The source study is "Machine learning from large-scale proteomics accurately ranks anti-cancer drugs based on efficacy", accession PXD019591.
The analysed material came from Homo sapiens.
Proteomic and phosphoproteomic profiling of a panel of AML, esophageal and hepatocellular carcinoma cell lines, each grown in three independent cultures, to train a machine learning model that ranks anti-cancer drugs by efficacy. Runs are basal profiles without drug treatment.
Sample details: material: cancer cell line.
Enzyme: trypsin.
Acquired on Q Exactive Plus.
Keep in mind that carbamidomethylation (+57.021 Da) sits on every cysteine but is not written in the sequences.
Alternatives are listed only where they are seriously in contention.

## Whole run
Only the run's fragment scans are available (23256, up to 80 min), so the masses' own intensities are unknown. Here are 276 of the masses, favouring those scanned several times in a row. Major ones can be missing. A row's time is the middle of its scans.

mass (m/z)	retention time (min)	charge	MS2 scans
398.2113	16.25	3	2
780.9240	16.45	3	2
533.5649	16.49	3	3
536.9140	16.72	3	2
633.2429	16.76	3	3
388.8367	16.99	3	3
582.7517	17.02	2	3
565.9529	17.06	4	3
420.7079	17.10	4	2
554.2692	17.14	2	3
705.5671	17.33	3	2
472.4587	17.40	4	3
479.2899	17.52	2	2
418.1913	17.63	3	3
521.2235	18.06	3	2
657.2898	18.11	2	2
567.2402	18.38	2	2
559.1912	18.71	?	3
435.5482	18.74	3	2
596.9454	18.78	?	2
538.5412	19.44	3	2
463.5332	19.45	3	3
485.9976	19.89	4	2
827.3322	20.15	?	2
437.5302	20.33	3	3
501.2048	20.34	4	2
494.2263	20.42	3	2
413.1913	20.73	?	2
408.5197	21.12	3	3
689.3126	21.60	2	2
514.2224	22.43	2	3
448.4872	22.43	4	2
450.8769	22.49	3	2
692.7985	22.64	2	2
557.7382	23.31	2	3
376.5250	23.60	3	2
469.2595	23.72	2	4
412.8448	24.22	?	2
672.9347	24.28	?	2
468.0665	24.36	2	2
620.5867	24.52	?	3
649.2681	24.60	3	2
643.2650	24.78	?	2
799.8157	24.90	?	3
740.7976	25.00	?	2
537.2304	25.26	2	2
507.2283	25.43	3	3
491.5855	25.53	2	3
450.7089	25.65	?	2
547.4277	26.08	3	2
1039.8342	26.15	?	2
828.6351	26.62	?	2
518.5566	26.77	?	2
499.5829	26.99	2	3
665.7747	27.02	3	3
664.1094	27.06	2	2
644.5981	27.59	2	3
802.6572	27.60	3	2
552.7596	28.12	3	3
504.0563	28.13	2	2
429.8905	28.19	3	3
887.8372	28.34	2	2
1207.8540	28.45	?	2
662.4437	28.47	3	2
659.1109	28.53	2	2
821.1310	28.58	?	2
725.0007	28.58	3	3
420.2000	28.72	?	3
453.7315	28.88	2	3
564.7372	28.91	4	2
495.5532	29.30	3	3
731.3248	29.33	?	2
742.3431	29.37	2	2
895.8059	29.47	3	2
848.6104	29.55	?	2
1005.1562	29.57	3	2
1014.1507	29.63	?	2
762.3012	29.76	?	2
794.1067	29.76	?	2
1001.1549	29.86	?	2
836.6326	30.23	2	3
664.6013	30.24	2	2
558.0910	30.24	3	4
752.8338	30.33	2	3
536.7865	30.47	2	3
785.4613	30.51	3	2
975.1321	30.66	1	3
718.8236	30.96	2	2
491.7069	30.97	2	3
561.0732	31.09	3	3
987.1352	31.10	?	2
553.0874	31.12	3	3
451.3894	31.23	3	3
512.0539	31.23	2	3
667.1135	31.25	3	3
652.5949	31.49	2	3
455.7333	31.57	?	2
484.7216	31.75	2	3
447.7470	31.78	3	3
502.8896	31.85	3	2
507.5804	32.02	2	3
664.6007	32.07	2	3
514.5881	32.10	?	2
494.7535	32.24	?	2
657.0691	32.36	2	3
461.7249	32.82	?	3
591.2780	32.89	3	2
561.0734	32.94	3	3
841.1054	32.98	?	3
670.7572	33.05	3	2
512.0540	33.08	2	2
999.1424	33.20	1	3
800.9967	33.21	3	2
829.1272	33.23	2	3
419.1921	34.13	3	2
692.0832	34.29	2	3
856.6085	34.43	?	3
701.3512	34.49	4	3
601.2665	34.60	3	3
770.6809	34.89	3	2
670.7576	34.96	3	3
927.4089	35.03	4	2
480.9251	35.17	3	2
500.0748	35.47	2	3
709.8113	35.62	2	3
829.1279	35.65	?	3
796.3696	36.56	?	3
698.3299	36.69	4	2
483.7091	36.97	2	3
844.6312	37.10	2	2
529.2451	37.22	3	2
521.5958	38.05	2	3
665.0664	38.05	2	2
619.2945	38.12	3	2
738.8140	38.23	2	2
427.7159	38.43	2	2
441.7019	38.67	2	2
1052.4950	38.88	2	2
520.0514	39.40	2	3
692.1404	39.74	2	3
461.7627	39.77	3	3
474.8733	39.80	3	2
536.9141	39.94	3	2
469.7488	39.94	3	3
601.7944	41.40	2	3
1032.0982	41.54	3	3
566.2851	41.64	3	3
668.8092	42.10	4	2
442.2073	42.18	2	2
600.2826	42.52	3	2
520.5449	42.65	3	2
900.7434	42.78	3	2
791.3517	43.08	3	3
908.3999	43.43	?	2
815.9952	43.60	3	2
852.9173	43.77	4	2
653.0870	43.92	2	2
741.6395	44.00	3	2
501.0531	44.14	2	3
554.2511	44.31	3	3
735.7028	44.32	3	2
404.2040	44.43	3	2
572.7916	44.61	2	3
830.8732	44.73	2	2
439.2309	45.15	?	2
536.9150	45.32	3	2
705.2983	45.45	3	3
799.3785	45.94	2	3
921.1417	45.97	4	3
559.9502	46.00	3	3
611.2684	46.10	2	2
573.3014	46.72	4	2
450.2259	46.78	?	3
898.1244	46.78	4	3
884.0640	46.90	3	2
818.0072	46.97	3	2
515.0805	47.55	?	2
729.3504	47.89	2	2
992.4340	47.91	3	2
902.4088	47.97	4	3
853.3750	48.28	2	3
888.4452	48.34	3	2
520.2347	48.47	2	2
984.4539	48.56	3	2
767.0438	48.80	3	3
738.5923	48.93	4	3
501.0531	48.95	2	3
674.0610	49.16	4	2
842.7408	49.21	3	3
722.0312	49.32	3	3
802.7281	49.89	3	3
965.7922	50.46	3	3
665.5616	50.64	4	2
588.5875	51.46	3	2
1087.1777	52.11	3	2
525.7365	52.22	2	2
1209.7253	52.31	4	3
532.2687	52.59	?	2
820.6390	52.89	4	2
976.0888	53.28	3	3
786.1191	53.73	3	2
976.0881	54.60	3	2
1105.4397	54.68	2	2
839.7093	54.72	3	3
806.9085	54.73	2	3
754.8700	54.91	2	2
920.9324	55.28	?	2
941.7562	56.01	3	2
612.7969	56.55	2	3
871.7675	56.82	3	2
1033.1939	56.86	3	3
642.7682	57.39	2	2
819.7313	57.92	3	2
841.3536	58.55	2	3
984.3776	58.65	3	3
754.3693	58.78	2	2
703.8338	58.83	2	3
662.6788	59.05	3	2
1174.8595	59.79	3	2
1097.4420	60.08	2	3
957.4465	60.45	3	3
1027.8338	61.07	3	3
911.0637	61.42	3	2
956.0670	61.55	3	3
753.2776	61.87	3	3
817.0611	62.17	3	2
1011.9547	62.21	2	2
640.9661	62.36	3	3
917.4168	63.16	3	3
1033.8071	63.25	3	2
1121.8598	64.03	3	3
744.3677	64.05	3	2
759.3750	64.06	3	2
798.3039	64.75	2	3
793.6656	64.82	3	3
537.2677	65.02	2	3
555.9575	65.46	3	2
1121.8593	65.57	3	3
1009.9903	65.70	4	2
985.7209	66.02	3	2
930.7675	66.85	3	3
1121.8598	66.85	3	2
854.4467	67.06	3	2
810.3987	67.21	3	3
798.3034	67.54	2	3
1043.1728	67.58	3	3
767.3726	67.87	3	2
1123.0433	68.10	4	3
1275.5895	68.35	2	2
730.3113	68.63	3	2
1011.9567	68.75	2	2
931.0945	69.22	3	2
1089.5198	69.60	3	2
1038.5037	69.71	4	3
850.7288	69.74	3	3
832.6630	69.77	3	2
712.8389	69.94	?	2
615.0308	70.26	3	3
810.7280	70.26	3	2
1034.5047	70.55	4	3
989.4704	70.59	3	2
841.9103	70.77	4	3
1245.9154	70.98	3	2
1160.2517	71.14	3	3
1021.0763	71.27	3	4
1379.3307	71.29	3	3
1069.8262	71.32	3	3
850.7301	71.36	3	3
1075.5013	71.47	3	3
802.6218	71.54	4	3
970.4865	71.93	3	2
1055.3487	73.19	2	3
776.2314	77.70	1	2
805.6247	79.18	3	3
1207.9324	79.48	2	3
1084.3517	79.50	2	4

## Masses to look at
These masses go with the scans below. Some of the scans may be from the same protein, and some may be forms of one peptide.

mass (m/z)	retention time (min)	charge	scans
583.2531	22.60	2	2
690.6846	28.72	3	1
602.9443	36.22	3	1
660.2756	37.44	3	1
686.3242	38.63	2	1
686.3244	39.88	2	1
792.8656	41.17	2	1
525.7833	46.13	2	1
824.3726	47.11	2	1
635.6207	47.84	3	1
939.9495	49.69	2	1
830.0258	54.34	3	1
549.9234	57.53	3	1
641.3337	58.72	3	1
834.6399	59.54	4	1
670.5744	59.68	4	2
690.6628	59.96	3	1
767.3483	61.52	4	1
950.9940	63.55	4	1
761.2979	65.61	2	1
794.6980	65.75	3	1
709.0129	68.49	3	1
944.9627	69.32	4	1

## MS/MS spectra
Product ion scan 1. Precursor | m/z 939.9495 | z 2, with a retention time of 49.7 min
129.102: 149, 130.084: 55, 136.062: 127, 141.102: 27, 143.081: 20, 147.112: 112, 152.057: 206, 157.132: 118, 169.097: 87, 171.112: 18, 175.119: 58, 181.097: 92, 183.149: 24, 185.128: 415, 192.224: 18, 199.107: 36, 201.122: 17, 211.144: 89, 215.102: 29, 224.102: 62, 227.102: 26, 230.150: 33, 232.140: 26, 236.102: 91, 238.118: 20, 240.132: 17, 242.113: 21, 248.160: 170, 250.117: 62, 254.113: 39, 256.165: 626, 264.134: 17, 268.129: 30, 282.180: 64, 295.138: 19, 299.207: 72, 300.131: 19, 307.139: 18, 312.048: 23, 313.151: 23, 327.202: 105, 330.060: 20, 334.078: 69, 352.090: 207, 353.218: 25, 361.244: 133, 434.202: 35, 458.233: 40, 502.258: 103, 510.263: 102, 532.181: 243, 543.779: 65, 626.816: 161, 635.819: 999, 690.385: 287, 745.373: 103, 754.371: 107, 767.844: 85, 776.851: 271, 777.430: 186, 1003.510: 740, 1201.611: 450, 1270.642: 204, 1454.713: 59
Rank 1: ALAAPSS(ph)PTPESPTMLTK
Assignment confidence: 95%
Lower-ranked matches: -
Source protein: Inner centromere protein (INCENP, Q9NQS7)
Assignments:
y1-H2O 129.102
y1-NH3 130.084
int AP-CO 141.102
int AA 143.081
y1 147.112
a2 157.132
int AP 169.097
int PT-CO 171.112
int PT-H2O 181.097
b2 185.128
int PT 199.107
int PE 227.102
y2-H2O 230.150
int AAP 240.132
y2 248.160
b3 256.165
a4 299.207
b4 327.202
int PSS(ph)-H2O 334.078
int PSS(ph) 352.090
int LAAP 353.218
y3 361.244
y9²⁺ 502.258
y10-H2O²⁺ 543.779
y12-H3PO4²⁺ 635.819
y6 690.385
y14-H2O²⁺ 767.844
y14²⁺ 776.851
y9 1003.510
y11 1201.611
y12-H3PO4 1270.642
y14-H3PO4 1454.713

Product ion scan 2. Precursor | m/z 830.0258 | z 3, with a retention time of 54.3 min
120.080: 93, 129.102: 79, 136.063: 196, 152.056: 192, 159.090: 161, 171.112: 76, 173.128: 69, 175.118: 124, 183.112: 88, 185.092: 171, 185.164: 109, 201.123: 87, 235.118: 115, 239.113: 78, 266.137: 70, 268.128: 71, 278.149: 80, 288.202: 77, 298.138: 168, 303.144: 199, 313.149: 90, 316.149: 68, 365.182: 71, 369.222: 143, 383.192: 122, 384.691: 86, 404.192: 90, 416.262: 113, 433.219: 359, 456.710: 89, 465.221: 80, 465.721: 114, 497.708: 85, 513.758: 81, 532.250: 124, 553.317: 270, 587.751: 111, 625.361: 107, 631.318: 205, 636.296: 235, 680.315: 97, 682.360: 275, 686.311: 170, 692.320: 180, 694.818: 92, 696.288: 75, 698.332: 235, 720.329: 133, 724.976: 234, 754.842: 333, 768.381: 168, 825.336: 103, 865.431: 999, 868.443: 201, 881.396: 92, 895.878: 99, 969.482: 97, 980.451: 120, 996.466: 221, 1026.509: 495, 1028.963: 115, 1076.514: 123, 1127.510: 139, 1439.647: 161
Rank 1: LSDPPTSPSS(ph)PSQMMPHVQTHF
Assignment confidence: 95%
Lower-ranked matches: -
Source protein: Myotubularin (MTM1, Q13496)
Assignments:
immonium F 120.080
a2 173.128
b2-H2O 183.112
int SP 185.092
b2 201.123
int PH 235.118
int TH 239.113
b3-H2O 298.138
y2 303.144
int PSQ 313.149
b3 316.149
int PPTS 383.192
y6²⁺ 384.691
y3 404.192
y7²⁺ 433.219
y4 532.250
y5 631.318
b7 698.332
y12²⁺ 720.329
y19³⁺ 724.976
y13-H3PO4²⁺ 754.842
y6 768.381
y7 865.431
y15²⁺ 895.878
y8 996.466
y9 1127.510
y12 1439.647

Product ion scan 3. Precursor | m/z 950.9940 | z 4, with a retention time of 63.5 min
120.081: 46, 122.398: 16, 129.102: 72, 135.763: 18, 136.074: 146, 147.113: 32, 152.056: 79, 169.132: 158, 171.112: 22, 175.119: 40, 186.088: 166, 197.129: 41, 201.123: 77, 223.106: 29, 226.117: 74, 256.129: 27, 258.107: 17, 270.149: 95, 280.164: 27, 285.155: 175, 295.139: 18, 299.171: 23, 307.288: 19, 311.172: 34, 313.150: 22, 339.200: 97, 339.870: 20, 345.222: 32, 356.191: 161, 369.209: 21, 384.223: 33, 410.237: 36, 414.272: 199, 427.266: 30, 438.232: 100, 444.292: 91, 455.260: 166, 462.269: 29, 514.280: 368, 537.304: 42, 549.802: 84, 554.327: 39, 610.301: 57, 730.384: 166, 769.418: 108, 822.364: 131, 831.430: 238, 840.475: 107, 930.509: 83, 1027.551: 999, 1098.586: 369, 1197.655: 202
Rank 1: ANVAVVSGAPLQGQLVARPSS(ph)INYMVAPVTGNDVGIR
Assignment confidence: 40%
Lower-ranked matches: ANVAVVSGAPLQGQLVARPS(ph)SINYMVAPVTGNDVGIR, 35%; ANVAVVSGAPLQGQLVARPSSINY(ph)MVAPVTGNDVGIR, 10%
Localization is not certain.
Source protein: Syntenin-1 (SDCBP, O00560)
Assignments (top candidate):
immonium Y 136.074
int PV-CO 169.132
int VA 171.112
y1 175.119
b2 186.088
int PV 197.129
int VT 201.123
int GAP 226.117
y5²⁺ 280.164
b3 285.155
int LQG 299.171
int SGAP 313.150
int PLQ 339.200
y3 345.222
b4 356.191
int APVT 369.209
int NVAV 384.223
int APLQ 410.237
y4-NH3 427.266
b5-NH3 438.232
y4 444.292
b5 455.260
y10²⁺ 514.280
b6-NH3 537.304
y11²⁺ 549.802
b6 554.327
y7 730.384
b9 769.418
y8 831.430
y9 930.509
y10 1027.551
y11 1098.586
y12 1197.655

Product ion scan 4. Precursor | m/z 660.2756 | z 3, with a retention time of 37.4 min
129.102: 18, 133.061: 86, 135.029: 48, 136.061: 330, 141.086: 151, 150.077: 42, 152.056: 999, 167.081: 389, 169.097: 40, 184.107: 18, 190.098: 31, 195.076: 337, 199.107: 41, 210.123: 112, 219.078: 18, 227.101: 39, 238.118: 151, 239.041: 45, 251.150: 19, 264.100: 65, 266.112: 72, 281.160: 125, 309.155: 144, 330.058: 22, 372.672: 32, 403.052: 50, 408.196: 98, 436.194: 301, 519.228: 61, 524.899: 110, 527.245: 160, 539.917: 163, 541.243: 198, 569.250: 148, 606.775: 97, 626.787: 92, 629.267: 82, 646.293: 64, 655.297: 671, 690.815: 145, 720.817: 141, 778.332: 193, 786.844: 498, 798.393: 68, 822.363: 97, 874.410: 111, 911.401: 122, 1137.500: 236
Rank 1: AS(ph)PAPGSGHPEGPGAHLDMN
Assignment confidence: 90%
Lower-ranked matches: -
Source protein: Mitochondrial import receptor subunit TOM70 (TOMM70, O94826)
Assignments:
y1 133.061
b3-H3PO4 238.118
b2 239.041
y2 264.100
b4-H3PO4 309.155
b9-H3PO4²⁺ 372.672
int PGSGH 436.194
y11²⁺ 569.250
b15-H3PO4²⁺ 626.787
y5 629.267
y16-NH3²⁺ 778.332
y16²⁺ 786.844
y17²⁺ 822.363
y9 911.401
y11 1137.500

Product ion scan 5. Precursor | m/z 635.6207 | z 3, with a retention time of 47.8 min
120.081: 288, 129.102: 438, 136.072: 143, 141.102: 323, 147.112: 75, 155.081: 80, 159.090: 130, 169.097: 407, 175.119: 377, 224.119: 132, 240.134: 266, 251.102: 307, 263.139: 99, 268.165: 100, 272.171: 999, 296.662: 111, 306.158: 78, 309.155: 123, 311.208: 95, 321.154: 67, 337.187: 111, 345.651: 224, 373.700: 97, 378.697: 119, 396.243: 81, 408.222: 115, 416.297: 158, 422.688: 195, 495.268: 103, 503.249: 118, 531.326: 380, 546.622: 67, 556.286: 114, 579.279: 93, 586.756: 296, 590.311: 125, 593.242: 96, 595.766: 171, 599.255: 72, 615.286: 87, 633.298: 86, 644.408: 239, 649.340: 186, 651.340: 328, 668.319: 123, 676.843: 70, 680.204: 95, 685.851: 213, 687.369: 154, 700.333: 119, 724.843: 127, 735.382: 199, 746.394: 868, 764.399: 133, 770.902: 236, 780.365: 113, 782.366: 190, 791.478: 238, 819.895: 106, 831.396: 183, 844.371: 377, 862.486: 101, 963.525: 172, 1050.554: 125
Rank 1: TASPAPHAAPCPGPPPGS(ph)R
Assignment confidence: 90%
Lower-ranked matches: -
Source protein: Fibrosin-1-like protein (FBRSL1, Q9HCM7)
Assignments:
b2-H2O 155.081
y1 175.119
int AAP 240.134
y6-H3PO4²⁺ 296.662
int APH 306.158
y6²⁺ 345.651
y8-H3PO4²⁺ 373.700
y8²⁺ 422.688
y5-H3PO4 495.268
y11²⁺ 586.756
y5 593.242
y7-H3PO4 649.340
y8-H3PO4 746.394
b17²⁺ 782.366
y8 844.371

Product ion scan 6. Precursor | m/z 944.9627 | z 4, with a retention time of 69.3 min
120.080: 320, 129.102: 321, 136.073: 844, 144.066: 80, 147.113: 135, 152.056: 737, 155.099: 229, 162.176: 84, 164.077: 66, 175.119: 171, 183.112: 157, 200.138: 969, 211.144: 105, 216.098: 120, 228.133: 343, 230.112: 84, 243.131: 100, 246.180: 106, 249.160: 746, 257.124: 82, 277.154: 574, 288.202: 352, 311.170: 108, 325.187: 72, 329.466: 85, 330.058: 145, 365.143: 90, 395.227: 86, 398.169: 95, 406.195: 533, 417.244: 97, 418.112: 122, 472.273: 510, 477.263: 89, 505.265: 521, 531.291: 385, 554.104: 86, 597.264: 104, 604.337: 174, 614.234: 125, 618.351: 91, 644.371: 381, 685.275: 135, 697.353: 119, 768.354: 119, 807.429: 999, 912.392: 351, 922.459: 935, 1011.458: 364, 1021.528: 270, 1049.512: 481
Rank 1: YLEVVLNTLQQASQAQVDKSDYDM(ox)VDYLNELR
Assignment confidence: 90%
Lower-ranked matches: -
Source protein: Importin subunit beta-1 (KPNB1, Q14974)
Assignments:
immonium Y 136.073
y1 175.119
int LN-CO 200.138
int NT 216.098
int LN 228.133
int LE 243.131
a2 249.160
int QQ 257.124
b2 277.154
y2 288.202
b3 406.195
y3 417.244
b4 505.265
y4 531.291
b5 604.337
y5 644.371
y6 807.429
y7 922.459
y8 1021.528

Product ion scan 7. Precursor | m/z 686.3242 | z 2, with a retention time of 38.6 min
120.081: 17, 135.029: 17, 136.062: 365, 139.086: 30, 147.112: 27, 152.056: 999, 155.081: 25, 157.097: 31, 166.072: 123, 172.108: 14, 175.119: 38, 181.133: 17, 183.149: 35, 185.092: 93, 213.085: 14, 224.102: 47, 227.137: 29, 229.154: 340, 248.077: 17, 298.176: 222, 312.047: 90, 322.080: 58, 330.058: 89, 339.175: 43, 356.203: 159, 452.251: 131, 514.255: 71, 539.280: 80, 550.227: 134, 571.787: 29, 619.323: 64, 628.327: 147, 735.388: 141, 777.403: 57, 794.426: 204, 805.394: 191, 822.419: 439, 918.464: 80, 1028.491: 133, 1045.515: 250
Rank 1: QARPGPQSPGS(ph)PL
Assignment confidence: 99%
Lower-ranked matches: -
Source protein: Putative neutrophil cytosol factor 1B (NCF1B, A6NI72) (or a close relative)
Assignments:
int PG 155.081
int SP-CO 157.097
a2 172.108
int SP 185.092
y2 229.154
y3-H3PO4 298.176
int PGS(ph) 322.080
b3-NH3 339.175
b3 356.203
y5-H3PO4 452.251
y6-H3PO4 539.280
y5 550.227
b12-H3PO4²⁺ 571.787
b7 735.388
a8 794.426
b8-NH3 805.394
b8 822.419
y10-H3PO4 918.464
b11-H3PO4 1045.515

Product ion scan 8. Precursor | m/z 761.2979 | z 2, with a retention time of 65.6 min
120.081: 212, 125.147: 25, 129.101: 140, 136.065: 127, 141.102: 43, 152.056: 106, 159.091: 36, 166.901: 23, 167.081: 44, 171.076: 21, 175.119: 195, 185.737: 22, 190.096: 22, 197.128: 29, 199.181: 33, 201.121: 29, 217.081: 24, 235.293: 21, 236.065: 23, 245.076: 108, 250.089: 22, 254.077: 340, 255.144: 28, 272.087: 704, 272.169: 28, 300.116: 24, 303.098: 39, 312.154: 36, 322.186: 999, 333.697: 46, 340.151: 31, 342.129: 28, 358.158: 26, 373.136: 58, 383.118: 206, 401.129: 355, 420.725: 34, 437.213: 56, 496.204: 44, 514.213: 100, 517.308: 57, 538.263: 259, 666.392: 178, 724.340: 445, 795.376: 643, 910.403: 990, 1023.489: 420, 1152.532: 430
Rank 1: S(ph)SDELDAWTDFR
Assignment confidence: 60%
Lower-ranked matches: SS(ph)DELDAWTDFR, 35%
Localization is not certain.
Source protein: Forkhead box protein O3 (FOXO3, O43524)
Assignments (top candidate):
immonium F 120.081
immonium W 159.091
y1 175.119
int TD 217.081
int DE 245.076
b3-H3PO4 272.087
y2 322.186
int DEL-H2O 340.151
int DEL 358.158
b4-H3PO4 401.129
y3 437.213
b5-H3PO4 514.213
y4 538.263
y5 724.340
y6 795.376
y7 910.403
y8 1023.489
y9 1152.532

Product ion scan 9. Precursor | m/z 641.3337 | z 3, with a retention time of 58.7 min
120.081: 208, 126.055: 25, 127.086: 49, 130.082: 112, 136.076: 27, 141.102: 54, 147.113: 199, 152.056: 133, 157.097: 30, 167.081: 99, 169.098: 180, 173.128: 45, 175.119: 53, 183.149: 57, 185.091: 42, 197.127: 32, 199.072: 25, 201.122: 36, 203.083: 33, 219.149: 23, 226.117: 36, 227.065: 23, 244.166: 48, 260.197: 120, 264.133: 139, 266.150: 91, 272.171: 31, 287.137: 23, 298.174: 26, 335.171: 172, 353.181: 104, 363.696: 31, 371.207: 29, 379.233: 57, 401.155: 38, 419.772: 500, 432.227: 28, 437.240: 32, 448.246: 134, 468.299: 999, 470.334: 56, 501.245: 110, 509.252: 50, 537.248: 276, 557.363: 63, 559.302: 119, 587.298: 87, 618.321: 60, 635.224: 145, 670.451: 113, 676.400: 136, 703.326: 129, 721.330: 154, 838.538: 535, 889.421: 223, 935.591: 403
Rank 1: MAS(ph)PPAPSPAPPAISPIIK
Assignment confidence: 95%
Lower-ranked matches: MASPPAPS(ph)PAPPAISPIIK, 5%
Localization is not certain.
Source protein: Cdc42 effector protein 1 (CDC42EP1, Q00587)
Assignments (top candidate):
int PA-CO 141.102
y1 147.113
int PS-CO 157.097
int PS-H2O 167.081
int PA 169.098
int IS-CO 173.128
int PS 185.091
int IS 201.122
b2 203.083
y2 260.197
int PPA 266.150
int ISP 298.174
int PAPS 353.181
int PPAI 379.233
y8²⁺ 419.772
y9²⁺ 468.299
y4 470.334
b6-H3PO4 537.248
y5 557.363
b6 635.224
y6 670.451
b8-H3PO4 721.330
y8 838.538
b10-H3PO4 889.421
y9 935.591

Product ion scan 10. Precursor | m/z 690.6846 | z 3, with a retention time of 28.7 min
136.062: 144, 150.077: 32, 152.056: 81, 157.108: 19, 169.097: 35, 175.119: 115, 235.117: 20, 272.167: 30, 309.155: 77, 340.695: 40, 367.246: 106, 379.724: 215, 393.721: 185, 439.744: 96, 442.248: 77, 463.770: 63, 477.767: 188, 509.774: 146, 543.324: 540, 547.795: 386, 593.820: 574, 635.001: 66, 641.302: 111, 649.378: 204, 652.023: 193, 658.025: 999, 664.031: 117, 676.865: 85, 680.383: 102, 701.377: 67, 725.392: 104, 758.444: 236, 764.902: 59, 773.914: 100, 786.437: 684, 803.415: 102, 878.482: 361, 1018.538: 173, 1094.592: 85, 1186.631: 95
Rank 1: unassigned

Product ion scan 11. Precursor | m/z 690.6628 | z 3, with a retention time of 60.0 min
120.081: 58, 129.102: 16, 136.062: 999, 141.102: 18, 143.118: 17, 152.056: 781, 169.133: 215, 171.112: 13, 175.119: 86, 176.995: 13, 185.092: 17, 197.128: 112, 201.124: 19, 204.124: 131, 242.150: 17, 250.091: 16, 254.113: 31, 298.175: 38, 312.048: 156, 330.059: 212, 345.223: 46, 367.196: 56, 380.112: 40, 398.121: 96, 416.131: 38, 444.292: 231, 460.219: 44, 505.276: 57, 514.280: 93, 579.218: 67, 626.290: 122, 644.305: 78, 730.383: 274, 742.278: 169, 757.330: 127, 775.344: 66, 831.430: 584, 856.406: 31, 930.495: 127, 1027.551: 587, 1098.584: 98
Rank 1: PSS(ph)INYMVAPVTGNDVGIR
Assignment confidence: 90%
Lower-ranked matches: PS(ph)SINYMVAPVTGNDVGIR, 10%
Localization is not certain.
Source protein: Syntenin-1 (SDCBP, O00560)
Assignments (top candidate):
int VA-CO 143.118
int PV-CO 169.133
int VA 171.112
y1 175.119
b2 185.092
int PV 197.128
int VT 201.124
b3-H3PO4 254.113
int PVT 298.175
y3 345.223
b4-H3PO4 367.196
y4 444.292
y10-H2O²⁺ 505.276
y10²⁺ 514.280
b5 579.218
b6-H3PO4 644.305
y7 730.383
b6 742.278
b7-H3PO4 775.344
y8 831.430
y9 930.495
y10 1027.551
y11 1098.584

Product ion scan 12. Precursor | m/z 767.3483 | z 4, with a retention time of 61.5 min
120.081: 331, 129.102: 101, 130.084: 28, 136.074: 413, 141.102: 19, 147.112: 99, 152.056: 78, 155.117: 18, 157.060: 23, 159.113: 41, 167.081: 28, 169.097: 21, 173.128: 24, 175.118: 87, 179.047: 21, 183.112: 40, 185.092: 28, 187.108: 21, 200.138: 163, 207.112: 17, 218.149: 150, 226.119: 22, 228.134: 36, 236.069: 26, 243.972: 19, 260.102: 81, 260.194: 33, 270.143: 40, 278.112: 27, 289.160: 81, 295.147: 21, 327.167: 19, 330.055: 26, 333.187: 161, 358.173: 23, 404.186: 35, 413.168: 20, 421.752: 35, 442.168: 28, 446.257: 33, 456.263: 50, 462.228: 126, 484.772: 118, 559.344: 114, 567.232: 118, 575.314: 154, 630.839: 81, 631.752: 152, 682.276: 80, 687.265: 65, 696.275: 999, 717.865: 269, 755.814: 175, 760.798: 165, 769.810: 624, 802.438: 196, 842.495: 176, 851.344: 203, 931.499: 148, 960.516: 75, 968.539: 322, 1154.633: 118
Rank 1: NINDHHSEADEEFYLSVGS(ph)PSVLLDAK
Assignment confidence: 99%
Lower-ranked matches: -
Source protein: Centromere protein C (CENPC, Q03188)
Assignments:
immonium F 120.081
y1-H2O 129.102
y1-NH3 130.084
immonium Y 136.074
y1 147.112
int SV-CO 159.113
int PS-H2O 167.081
int SV-H2O 169.097
int PS 185.092
int SV 187.108
a2 200.138
y2 218.149
b2 228.134
y8²⁺ 421.752
y4 446.257
y9-H3PO4²⁺ 456.263
y10-H3PO4²⁺ 484.772
y5 559.344
b10²⁺ 567.232
b11²⁺ 631.752
b12-H2O²⁺ 687.265
b12²⁺ 696.275
b13-H2O²⁺ 760.798
b13²⁺ 769.810
y8 842.495
b14²⁺ 851.344
y10-H3PO4 968.539
y12-H3PO4 1154.633

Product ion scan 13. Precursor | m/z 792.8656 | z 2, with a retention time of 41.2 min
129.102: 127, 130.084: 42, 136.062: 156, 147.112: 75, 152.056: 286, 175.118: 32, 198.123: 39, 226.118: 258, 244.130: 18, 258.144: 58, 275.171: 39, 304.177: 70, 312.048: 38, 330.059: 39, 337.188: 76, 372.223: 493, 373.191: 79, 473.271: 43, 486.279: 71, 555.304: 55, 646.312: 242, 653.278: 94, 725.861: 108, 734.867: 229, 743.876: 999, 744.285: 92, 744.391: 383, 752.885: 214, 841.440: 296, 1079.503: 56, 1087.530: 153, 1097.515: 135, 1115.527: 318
Rank 1: RFS(ph)LCPPSSTPQK
Assignment confidence: 99%
Lower-ranked matches: -
Source protein: Oxysterol-binding protein-related protein 5 (OSBPL5, Q9H0X9)
Assignments:
y1-H2O 129.102
y1-NH3 130.084
y1 147.112
int PQ-CO 198.123
int PQ 226.118
y2-NH3 258.144
y2 275.171
b2 304.177
y3 372.223
y4 473.271
b4-H3PO4 486.279
b5-H3PO4 646.312
parent-H3PO4²⁺ 743.876
b5 744.285
y7 744.391
y8 841.440
b10-H3PO4 1115.527

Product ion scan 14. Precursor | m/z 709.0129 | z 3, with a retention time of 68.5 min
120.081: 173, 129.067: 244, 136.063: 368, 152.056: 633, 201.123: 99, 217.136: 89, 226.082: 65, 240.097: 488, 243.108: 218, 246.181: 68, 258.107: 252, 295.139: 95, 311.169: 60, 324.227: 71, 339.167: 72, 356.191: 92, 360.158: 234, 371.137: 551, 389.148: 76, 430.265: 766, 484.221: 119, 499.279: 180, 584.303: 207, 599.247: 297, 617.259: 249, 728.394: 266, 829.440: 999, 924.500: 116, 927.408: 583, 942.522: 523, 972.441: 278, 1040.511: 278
Rank 1: EQMIDLQNLLTTQS(ph)PSVK
Assignment confidence: 95%
Lower-ranked matches: -
Source protein: U3 small nucleolar RNA-associated protein 14 homolog A (UTP14A, Q9BVJ6)
Assignments:
b2-H2O 240.097
int QN 243.108
y2 246.181
b2 258.107
int LQN 356.191
int MID 360.158
b3-H2O 371.137
b3 389.148
y4 430.265
b4-H2O 484.221
b5-H2O 599.247
b5 617.259
y7-H3PO4 728.394
y8-H3PO4 829.440
y8 927.408
y9-H3PO4 942.522
b8 972.441
y9 1040.511

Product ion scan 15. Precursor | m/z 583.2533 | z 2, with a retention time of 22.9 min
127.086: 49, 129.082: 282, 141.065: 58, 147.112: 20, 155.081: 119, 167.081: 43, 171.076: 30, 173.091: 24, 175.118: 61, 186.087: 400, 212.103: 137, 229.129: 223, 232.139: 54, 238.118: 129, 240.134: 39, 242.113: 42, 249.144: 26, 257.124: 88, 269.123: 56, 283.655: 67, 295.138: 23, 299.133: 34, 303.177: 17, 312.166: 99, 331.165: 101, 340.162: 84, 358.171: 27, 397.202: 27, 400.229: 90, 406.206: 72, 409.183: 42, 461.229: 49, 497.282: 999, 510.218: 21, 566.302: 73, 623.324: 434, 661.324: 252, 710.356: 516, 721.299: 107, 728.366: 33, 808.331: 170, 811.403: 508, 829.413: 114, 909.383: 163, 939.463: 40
Rank 1: GAGATSGS(ph)PPAGR
Assignment confidence: 99%
Lower-ranked matches: -
Source protein: Methylated-DNA--protein-cysteine methyltransferase (MGMT, P16455)
Assignments:
int AT-H2O 155.081
int AT 173.091
y1 175.118
b3 186.087
a4 229.129
y2 232.139
b4 257.124
y6-H3PO4²⁺ 283.655
y3 303.177
y7-H3PO4²⁺ 312.166
b5-H2O 340.162
b5 358.171
y4 400.229
y9-H3PO4²⁺ 406.206
y5 497.282
y11-H2O²⁺ 510.218
y6-H3PO4 566.302
y7-H3PO4 623.324
y8-H3PO4 710.356
y7 721.299
y8 808.331
y9-H3PO4 811.403
y9 909.383
y11-H3PO4 939.463

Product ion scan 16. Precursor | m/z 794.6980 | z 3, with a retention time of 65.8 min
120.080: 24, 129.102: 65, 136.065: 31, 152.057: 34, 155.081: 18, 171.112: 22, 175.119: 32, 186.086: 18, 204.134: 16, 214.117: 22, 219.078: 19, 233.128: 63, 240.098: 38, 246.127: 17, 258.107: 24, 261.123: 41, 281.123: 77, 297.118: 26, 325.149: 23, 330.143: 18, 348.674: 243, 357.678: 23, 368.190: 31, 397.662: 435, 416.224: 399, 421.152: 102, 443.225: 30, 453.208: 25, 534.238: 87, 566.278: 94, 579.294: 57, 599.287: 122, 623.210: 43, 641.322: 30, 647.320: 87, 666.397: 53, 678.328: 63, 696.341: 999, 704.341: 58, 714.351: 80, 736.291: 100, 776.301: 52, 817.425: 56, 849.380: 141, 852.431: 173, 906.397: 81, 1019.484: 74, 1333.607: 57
Rank 1: SDPYCLLGIEQGVGVPGGS(ph)PGSR
Assignment confidence: 99%
Lower-ranked matches: -
Source protein: Protein unc-13 homolog D (UNC13D, Q70J99)
Assignments:
int PG 155.081
int LG 171.112
y1 175.119
int QG 186.086
int GVG 214.117
int PY-CO 233.128
int EQ-H2O 240.098
int EQ 258.107
int PY 261.123
y8-H3PO4²⁺ 348.674
y8²⁺ 397.662
y4 416.224
int PYC 421.152
int PYCL 534.238
y7-H3PO4 599.287
b5 623.210
int PYCLL 647.320
y8-H3PO4 696.341
int PYCLLG 704.341
b6 736.291
y8-H2O 776.301
b7 849.380
y10-H3PO4 852.431
b8 906.397
b9 1019.484
b12 1333.607

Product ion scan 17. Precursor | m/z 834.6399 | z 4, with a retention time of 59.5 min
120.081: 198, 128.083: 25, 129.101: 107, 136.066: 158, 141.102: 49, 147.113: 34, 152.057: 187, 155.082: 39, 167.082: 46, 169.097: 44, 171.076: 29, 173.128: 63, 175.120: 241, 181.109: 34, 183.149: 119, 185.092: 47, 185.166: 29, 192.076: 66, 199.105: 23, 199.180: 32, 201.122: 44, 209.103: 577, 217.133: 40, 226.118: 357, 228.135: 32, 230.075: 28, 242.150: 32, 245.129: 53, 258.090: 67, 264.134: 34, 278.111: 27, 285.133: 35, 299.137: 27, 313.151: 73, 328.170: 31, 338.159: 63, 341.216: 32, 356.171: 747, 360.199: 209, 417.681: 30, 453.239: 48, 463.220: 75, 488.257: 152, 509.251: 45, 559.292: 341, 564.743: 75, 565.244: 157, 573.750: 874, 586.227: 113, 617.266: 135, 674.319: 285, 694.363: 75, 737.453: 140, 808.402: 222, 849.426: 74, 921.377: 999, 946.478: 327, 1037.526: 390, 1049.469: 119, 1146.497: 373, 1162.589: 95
Rank 1: AHFPLGANPFLERPQS(ph)FISPQSCDAQGQR
Assignment confidence: 90%
Lower-ranked matches: AHFPLGANPFLERPQSFIS(ph)PQSCDAQGQR, 5%
Localization is not certain.
Source protein: Calpain-7 (CAPN7, Q9Y6W3)
Assignments (top candidate):
immonium F 120.081
int SP-H2O 167.082
int IS-CO 173.128
y1 175.120
a2 181.109
int SP 185.092
int IS 201.122
b2 209.103
int FP-CO 217.133
int PQ 226.118
int LGA 242.150
int FP 245.129
int HF 285.133
int SPQ 313.151
b3-H2O 338.159
b3 356.171
y3 360.199
y7²⁺ 417.681
b9²⁺ 453.239
y4 488.257
y5 559.292
y10-H2O²⁺ 564.743
y10-NH3²⁺ 565.244
y10²⁺ 573.750
y11²⁺ 617.266
y6 674.319
b7 694.363
b8 808.402
y8 921.377
b17-H3PO4²⁺ 946.478
y10 1146.497

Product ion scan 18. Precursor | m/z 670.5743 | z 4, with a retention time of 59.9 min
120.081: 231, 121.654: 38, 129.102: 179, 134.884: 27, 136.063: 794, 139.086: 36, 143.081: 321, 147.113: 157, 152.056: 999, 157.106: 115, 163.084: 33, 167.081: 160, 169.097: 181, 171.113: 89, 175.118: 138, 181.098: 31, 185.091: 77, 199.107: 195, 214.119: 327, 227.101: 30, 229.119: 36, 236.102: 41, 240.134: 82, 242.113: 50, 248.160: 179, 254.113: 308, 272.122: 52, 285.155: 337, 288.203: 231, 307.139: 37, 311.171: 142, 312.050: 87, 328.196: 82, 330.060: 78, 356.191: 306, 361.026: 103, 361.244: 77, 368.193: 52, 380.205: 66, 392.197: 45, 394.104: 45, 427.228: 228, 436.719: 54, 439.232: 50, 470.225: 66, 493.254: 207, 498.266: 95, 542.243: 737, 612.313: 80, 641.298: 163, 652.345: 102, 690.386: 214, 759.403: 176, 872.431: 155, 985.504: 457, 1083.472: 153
Relative to scan 1, this peptide measures about 800.38 Da heavier. Recurring here: scan 1's y1, y2, y3 and y6. Moved by the same mass: that scan's b2 to 985.504 (b12 here).
Rank 1: AAAAAAAATMALAAPSSPTPES(ph)PTMLTK
Assignment confidence: 99%
Lower-ranked matches: -
Source protein: Inner centromere protein (INCENP, Q9NQS7)
Assignments:
y1-H2O 129.102
b2 143.081
y1 147.113
int PS-H2O 167.081
int AP 169.097
int PT-CO 171.113
int PT-H2O 181.098
int PS 185.091
int PT 199.107
b3 214.119
int PE 227.101
int AAP 240.134
y2 248.160
int PSS-H2O 254.113
int PSS 272.122
b4 285.155
a5 328.196
b5 356.191
y3 361.244
y7-H3PO4²⁺ 380.205
b6 427.228
int PSSPT 470.225
y9-H3PO4²⁺ 493.254
b7 498.266
y9²⁺ 542.243
y11²⁺ 641.298
b9-H2O 652.345
y6 690.386
y7-H3PO4 759.403
b11 872.431
b12 985.504
y9 1083.472

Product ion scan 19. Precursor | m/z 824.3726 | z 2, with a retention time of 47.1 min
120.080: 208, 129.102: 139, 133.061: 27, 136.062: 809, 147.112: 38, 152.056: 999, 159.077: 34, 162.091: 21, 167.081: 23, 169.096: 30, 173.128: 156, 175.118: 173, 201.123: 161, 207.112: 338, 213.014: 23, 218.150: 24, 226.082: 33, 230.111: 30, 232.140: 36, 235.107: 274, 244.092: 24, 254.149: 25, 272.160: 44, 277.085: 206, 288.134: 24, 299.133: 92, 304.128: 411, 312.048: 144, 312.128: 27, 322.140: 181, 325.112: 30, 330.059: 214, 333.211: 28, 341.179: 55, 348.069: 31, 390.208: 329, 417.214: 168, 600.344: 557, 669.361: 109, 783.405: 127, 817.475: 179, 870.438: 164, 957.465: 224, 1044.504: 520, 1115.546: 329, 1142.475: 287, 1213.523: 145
Rank 1: SFSLASSSNS(ph)PISQR
Assignment confidence: 98%
Lower-ranked matches: -
Source protein: Oxysterol-binding protein-related protein 11 (OSBPL11, Q9BXB4)
Assignments:
immonium F 120.080
int AS 159.077
int SL-CO 173.128
y1 175.118
int SL 201.123
a2 207.112
b2 235.107
int SLA-H2O 254.149
int SLA 272.160
b3-H2O 304.128
b3 322.140
y3 390.208
b4-H2O 417.214
y5 600.344
y6-H3PO4 669.361
y7-H3PO4 783.405
y8-H3PO4 870.438
y9-H3PO4 957.465
y10-H3PO4 1044.504
y11-H3PO4 1115.546
y10 1142.475
y11 1213.523

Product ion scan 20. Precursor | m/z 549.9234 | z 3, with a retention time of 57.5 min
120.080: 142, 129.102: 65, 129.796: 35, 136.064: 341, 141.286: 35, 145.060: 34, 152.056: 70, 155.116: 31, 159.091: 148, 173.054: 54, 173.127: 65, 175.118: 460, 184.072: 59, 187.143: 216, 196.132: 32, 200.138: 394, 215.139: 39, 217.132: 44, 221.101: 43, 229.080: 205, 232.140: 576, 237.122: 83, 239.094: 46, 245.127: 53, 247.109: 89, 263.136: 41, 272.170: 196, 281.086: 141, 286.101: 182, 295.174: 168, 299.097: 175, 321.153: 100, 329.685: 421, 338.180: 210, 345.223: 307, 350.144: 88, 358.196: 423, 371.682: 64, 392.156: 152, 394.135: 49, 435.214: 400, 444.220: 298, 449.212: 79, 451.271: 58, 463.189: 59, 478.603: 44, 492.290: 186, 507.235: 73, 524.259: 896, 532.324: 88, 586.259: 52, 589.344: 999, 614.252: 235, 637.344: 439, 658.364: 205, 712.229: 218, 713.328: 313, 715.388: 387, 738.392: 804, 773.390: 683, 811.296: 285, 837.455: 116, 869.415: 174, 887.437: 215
Rank 1: T(ph)YTHEVVTLWYR
Assignment confidence: 65%
Lower-ranked matches: TYT(ph)HEVVTLWYR, 30%
Localization is not certain.
Source protein: Cyclin-dependent kinase 2 (CDK2, P24941) (or a close relative)
Assignments (top candidate):
immonium W 159.091
y1 175.118
b2-H3PO4 247.109
y2-NH3 321.153
y2 338.180
y3-NH3 507.235
y3 524.259
b5-H3PO4 614.252
y4 637.344
b5 712.229
b6-H3PO4 713.328
y5 738.392
b6 811.296
y6 837.455

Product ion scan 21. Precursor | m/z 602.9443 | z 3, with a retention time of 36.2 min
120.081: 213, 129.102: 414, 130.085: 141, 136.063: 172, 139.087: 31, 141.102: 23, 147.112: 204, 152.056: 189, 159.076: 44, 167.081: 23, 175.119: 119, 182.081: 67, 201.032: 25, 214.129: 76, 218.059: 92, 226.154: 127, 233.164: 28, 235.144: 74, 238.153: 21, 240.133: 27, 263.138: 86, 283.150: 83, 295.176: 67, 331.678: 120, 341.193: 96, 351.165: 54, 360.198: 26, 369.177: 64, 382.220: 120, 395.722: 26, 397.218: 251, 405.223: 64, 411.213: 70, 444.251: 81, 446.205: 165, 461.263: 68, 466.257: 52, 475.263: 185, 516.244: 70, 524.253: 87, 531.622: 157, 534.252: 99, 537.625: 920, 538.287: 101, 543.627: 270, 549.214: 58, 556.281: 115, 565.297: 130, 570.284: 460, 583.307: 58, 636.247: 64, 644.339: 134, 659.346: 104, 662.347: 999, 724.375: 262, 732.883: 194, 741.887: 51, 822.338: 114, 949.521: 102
Rank 1: RGS(ph)VSSVS(ph)PKPPSSFK
Assignment confidence: 85%
Lower-ranked matches: -
Source protein: Denticleless protein homolog (DTL, Q9NZJ0)
Assignments:
immonium F 120.081
y1-H2O 129.102
y1-NH3 130.085
y1 147.112
b2 214.129
y5²⁺ 283.150
y6²⁺ 331.678
int PPSS 369.177
b4-H3PO4 382.220
y7²⁺ 395.722
y8²⁺ 444.251
int PPSSF 516.244
b10-H3PO4²⁺ 524.253
b5-H2O 549.214
b6-H3PO4 556.281
y5 565.297
parent-H3PO4³⁺ 570.284
b6-H2O 636.247
y6-H2O 644.339
y6 662.347

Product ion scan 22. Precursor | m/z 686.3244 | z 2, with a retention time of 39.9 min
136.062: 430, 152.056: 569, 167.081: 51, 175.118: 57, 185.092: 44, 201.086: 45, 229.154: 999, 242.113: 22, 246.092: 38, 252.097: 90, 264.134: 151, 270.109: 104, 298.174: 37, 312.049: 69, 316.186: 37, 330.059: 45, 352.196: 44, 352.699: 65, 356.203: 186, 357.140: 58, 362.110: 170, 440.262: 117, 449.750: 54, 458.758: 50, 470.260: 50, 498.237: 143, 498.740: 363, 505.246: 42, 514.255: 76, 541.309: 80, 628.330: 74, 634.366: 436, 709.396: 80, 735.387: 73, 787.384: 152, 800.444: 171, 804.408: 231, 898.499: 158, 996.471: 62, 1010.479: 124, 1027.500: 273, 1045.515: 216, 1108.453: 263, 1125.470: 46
The same precursor as scan 7. A modification may sit on another residue here, which would move the fragments between the two sites. Recurring here: that scan's b3, b7 and y2.
Rank 1: QARPGPQS(ph)PGSPL
Assignment confidence: 85%
Lower-ranked matches: -
Source protein: Putative neutrophil cytosol factor 1B (NCF1B, A6NI72) (or a close relative)
Assignments:
y2 229.154
int PGS 242.113
y3-H2O 298.174
y3 316.186
b3 356.203
y5 470.260
b7 735.387
b8-H3PO4 804.408
b11-H3PO4 1045.515

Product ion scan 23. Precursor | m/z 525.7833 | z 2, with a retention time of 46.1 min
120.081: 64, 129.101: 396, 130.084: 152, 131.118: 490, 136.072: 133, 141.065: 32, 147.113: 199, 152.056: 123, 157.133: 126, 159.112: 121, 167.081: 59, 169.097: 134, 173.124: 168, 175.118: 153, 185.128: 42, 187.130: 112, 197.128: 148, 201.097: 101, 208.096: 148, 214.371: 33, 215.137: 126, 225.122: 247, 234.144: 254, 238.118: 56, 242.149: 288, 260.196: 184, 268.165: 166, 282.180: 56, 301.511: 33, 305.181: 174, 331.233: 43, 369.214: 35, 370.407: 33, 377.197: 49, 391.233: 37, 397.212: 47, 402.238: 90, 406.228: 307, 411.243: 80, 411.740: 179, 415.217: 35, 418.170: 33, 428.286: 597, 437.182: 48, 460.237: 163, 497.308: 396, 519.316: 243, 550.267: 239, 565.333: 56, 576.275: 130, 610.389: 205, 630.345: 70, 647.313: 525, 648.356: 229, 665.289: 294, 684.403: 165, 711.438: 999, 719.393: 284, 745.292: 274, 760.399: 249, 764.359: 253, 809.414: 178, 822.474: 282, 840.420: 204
Rank 1: LQTLS(ph)PALK
Assignment confidence: 99%
Lower-ranked matches: -
Source protein: Origin recognition complex subunit 1 (ORC1, Q13415)
Assignments:
y1-H2O 129.101
y1-NH3 130.084
y1 147.113
b2-NH3 225.122
b2 242.149
y2 260.196
int PAL 282.180
y3 331.233
y4 428.286
y8-H2O²⁺ 460.237
y5-H3PO4 497.308
y6-H3PO4 610.389
y7-H3PO4 711.438
y7 809.414

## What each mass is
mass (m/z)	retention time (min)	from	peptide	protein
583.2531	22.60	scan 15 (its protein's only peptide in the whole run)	GAGATSGS(ph)PPAGR	MGMT (rests on one peptide)
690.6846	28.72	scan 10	unassigned	-
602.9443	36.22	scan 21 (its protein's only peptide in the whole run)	RGS(ph)VSSVS(ph)PKPPSSFK	DTL (rests on one peptide)
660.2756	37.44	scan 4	AS(ph)PAPGSGHPEGPGAHLDMN	TOMM70
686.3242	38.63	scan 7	QARPGPQSPGS(ph)PL	NCF1B (or a close relative)
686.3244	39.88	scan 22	QARPGPQS(ph)PGSPL	NCF1B (or a close relative)
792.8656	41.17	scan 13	RFS(ph)LCPPSSTPQK	OSBPL5
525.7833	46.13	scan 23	LQTLS(ph)PALK	ORC1
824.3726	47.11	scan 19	SFSLASSSNS(ph)PISQR	OSBPL11
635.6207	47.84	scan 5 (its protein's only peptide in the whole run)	TASPAPHAAPCPGPPPGS(ph)R	FBRSL1 (rests on one peptide)
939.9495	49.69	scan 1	ALAAPSS(ph)PTPESPTMLTK	INCENP
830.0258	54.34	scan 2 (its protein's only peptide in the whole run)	LSDPPTSPSS(ph)PSQMMPHVQTHF	MTM1 (rests on one peptide)
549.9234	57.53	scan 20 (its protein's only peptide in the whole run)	T(ph)YTHEVVTLWYR (site uncertain)	CDK2 (or a close relative) (rests on one peptide)
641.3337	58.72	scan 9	MAS(ph)PPAPSPAPPAISPIIK (site uncertain)	CDC42EP1
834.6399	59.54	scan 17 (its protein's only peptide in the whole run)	AHFPLGANPFLERPQS(ph)FISPQSCDAQGQR (site uncertain)	CAPN7 (rests on one peptide)
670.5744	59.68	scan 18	AAAAAAAATMALAAPSSPTPES(ph)PTMLTK	INCENP
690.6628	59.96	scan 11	PSS(ph)INYMVAPVTGNDVGIR (site uncertain)	SDCBP
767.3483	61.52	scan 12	NINDHHSEADEEFYLSVGS(ph)PSVLLDAK	CENPC
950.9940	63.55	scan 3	ANVAVVSGAPLQGQLVARPSS(ph)INYMVAPVTGNDVGIR (site uncertain)	SDCBP
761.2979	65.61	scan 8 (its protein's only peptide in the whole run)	S(ph)SDELDAWTDFR (site uncertain)	FOXO3 (rests on one peptide)
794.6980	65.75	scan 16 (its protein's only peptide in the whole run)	SDPYCLLGIEQGVGVPGGS(ph)PGSR	UNC13D (rests on one peptide)
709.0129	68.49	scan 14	EQMIDLQNLLTTQS(ph)PSVK	UTP14A
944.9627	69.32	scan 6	YLEVVLNTLQQASQAQVDKSDYDM(ox)VDYLNELR	KPNB1

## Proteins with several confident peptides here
- Scans 1 and 18: 2 peptides of Inner centromere protein (INCENP, Q9NQS7). These scans cover residues 127-154 of its 918 residues.
- Scans 3 and 11: 2 peptides of Syntenin-1 (SDCBP, O00560). These scans cover residues 68-104 of its 298 residues.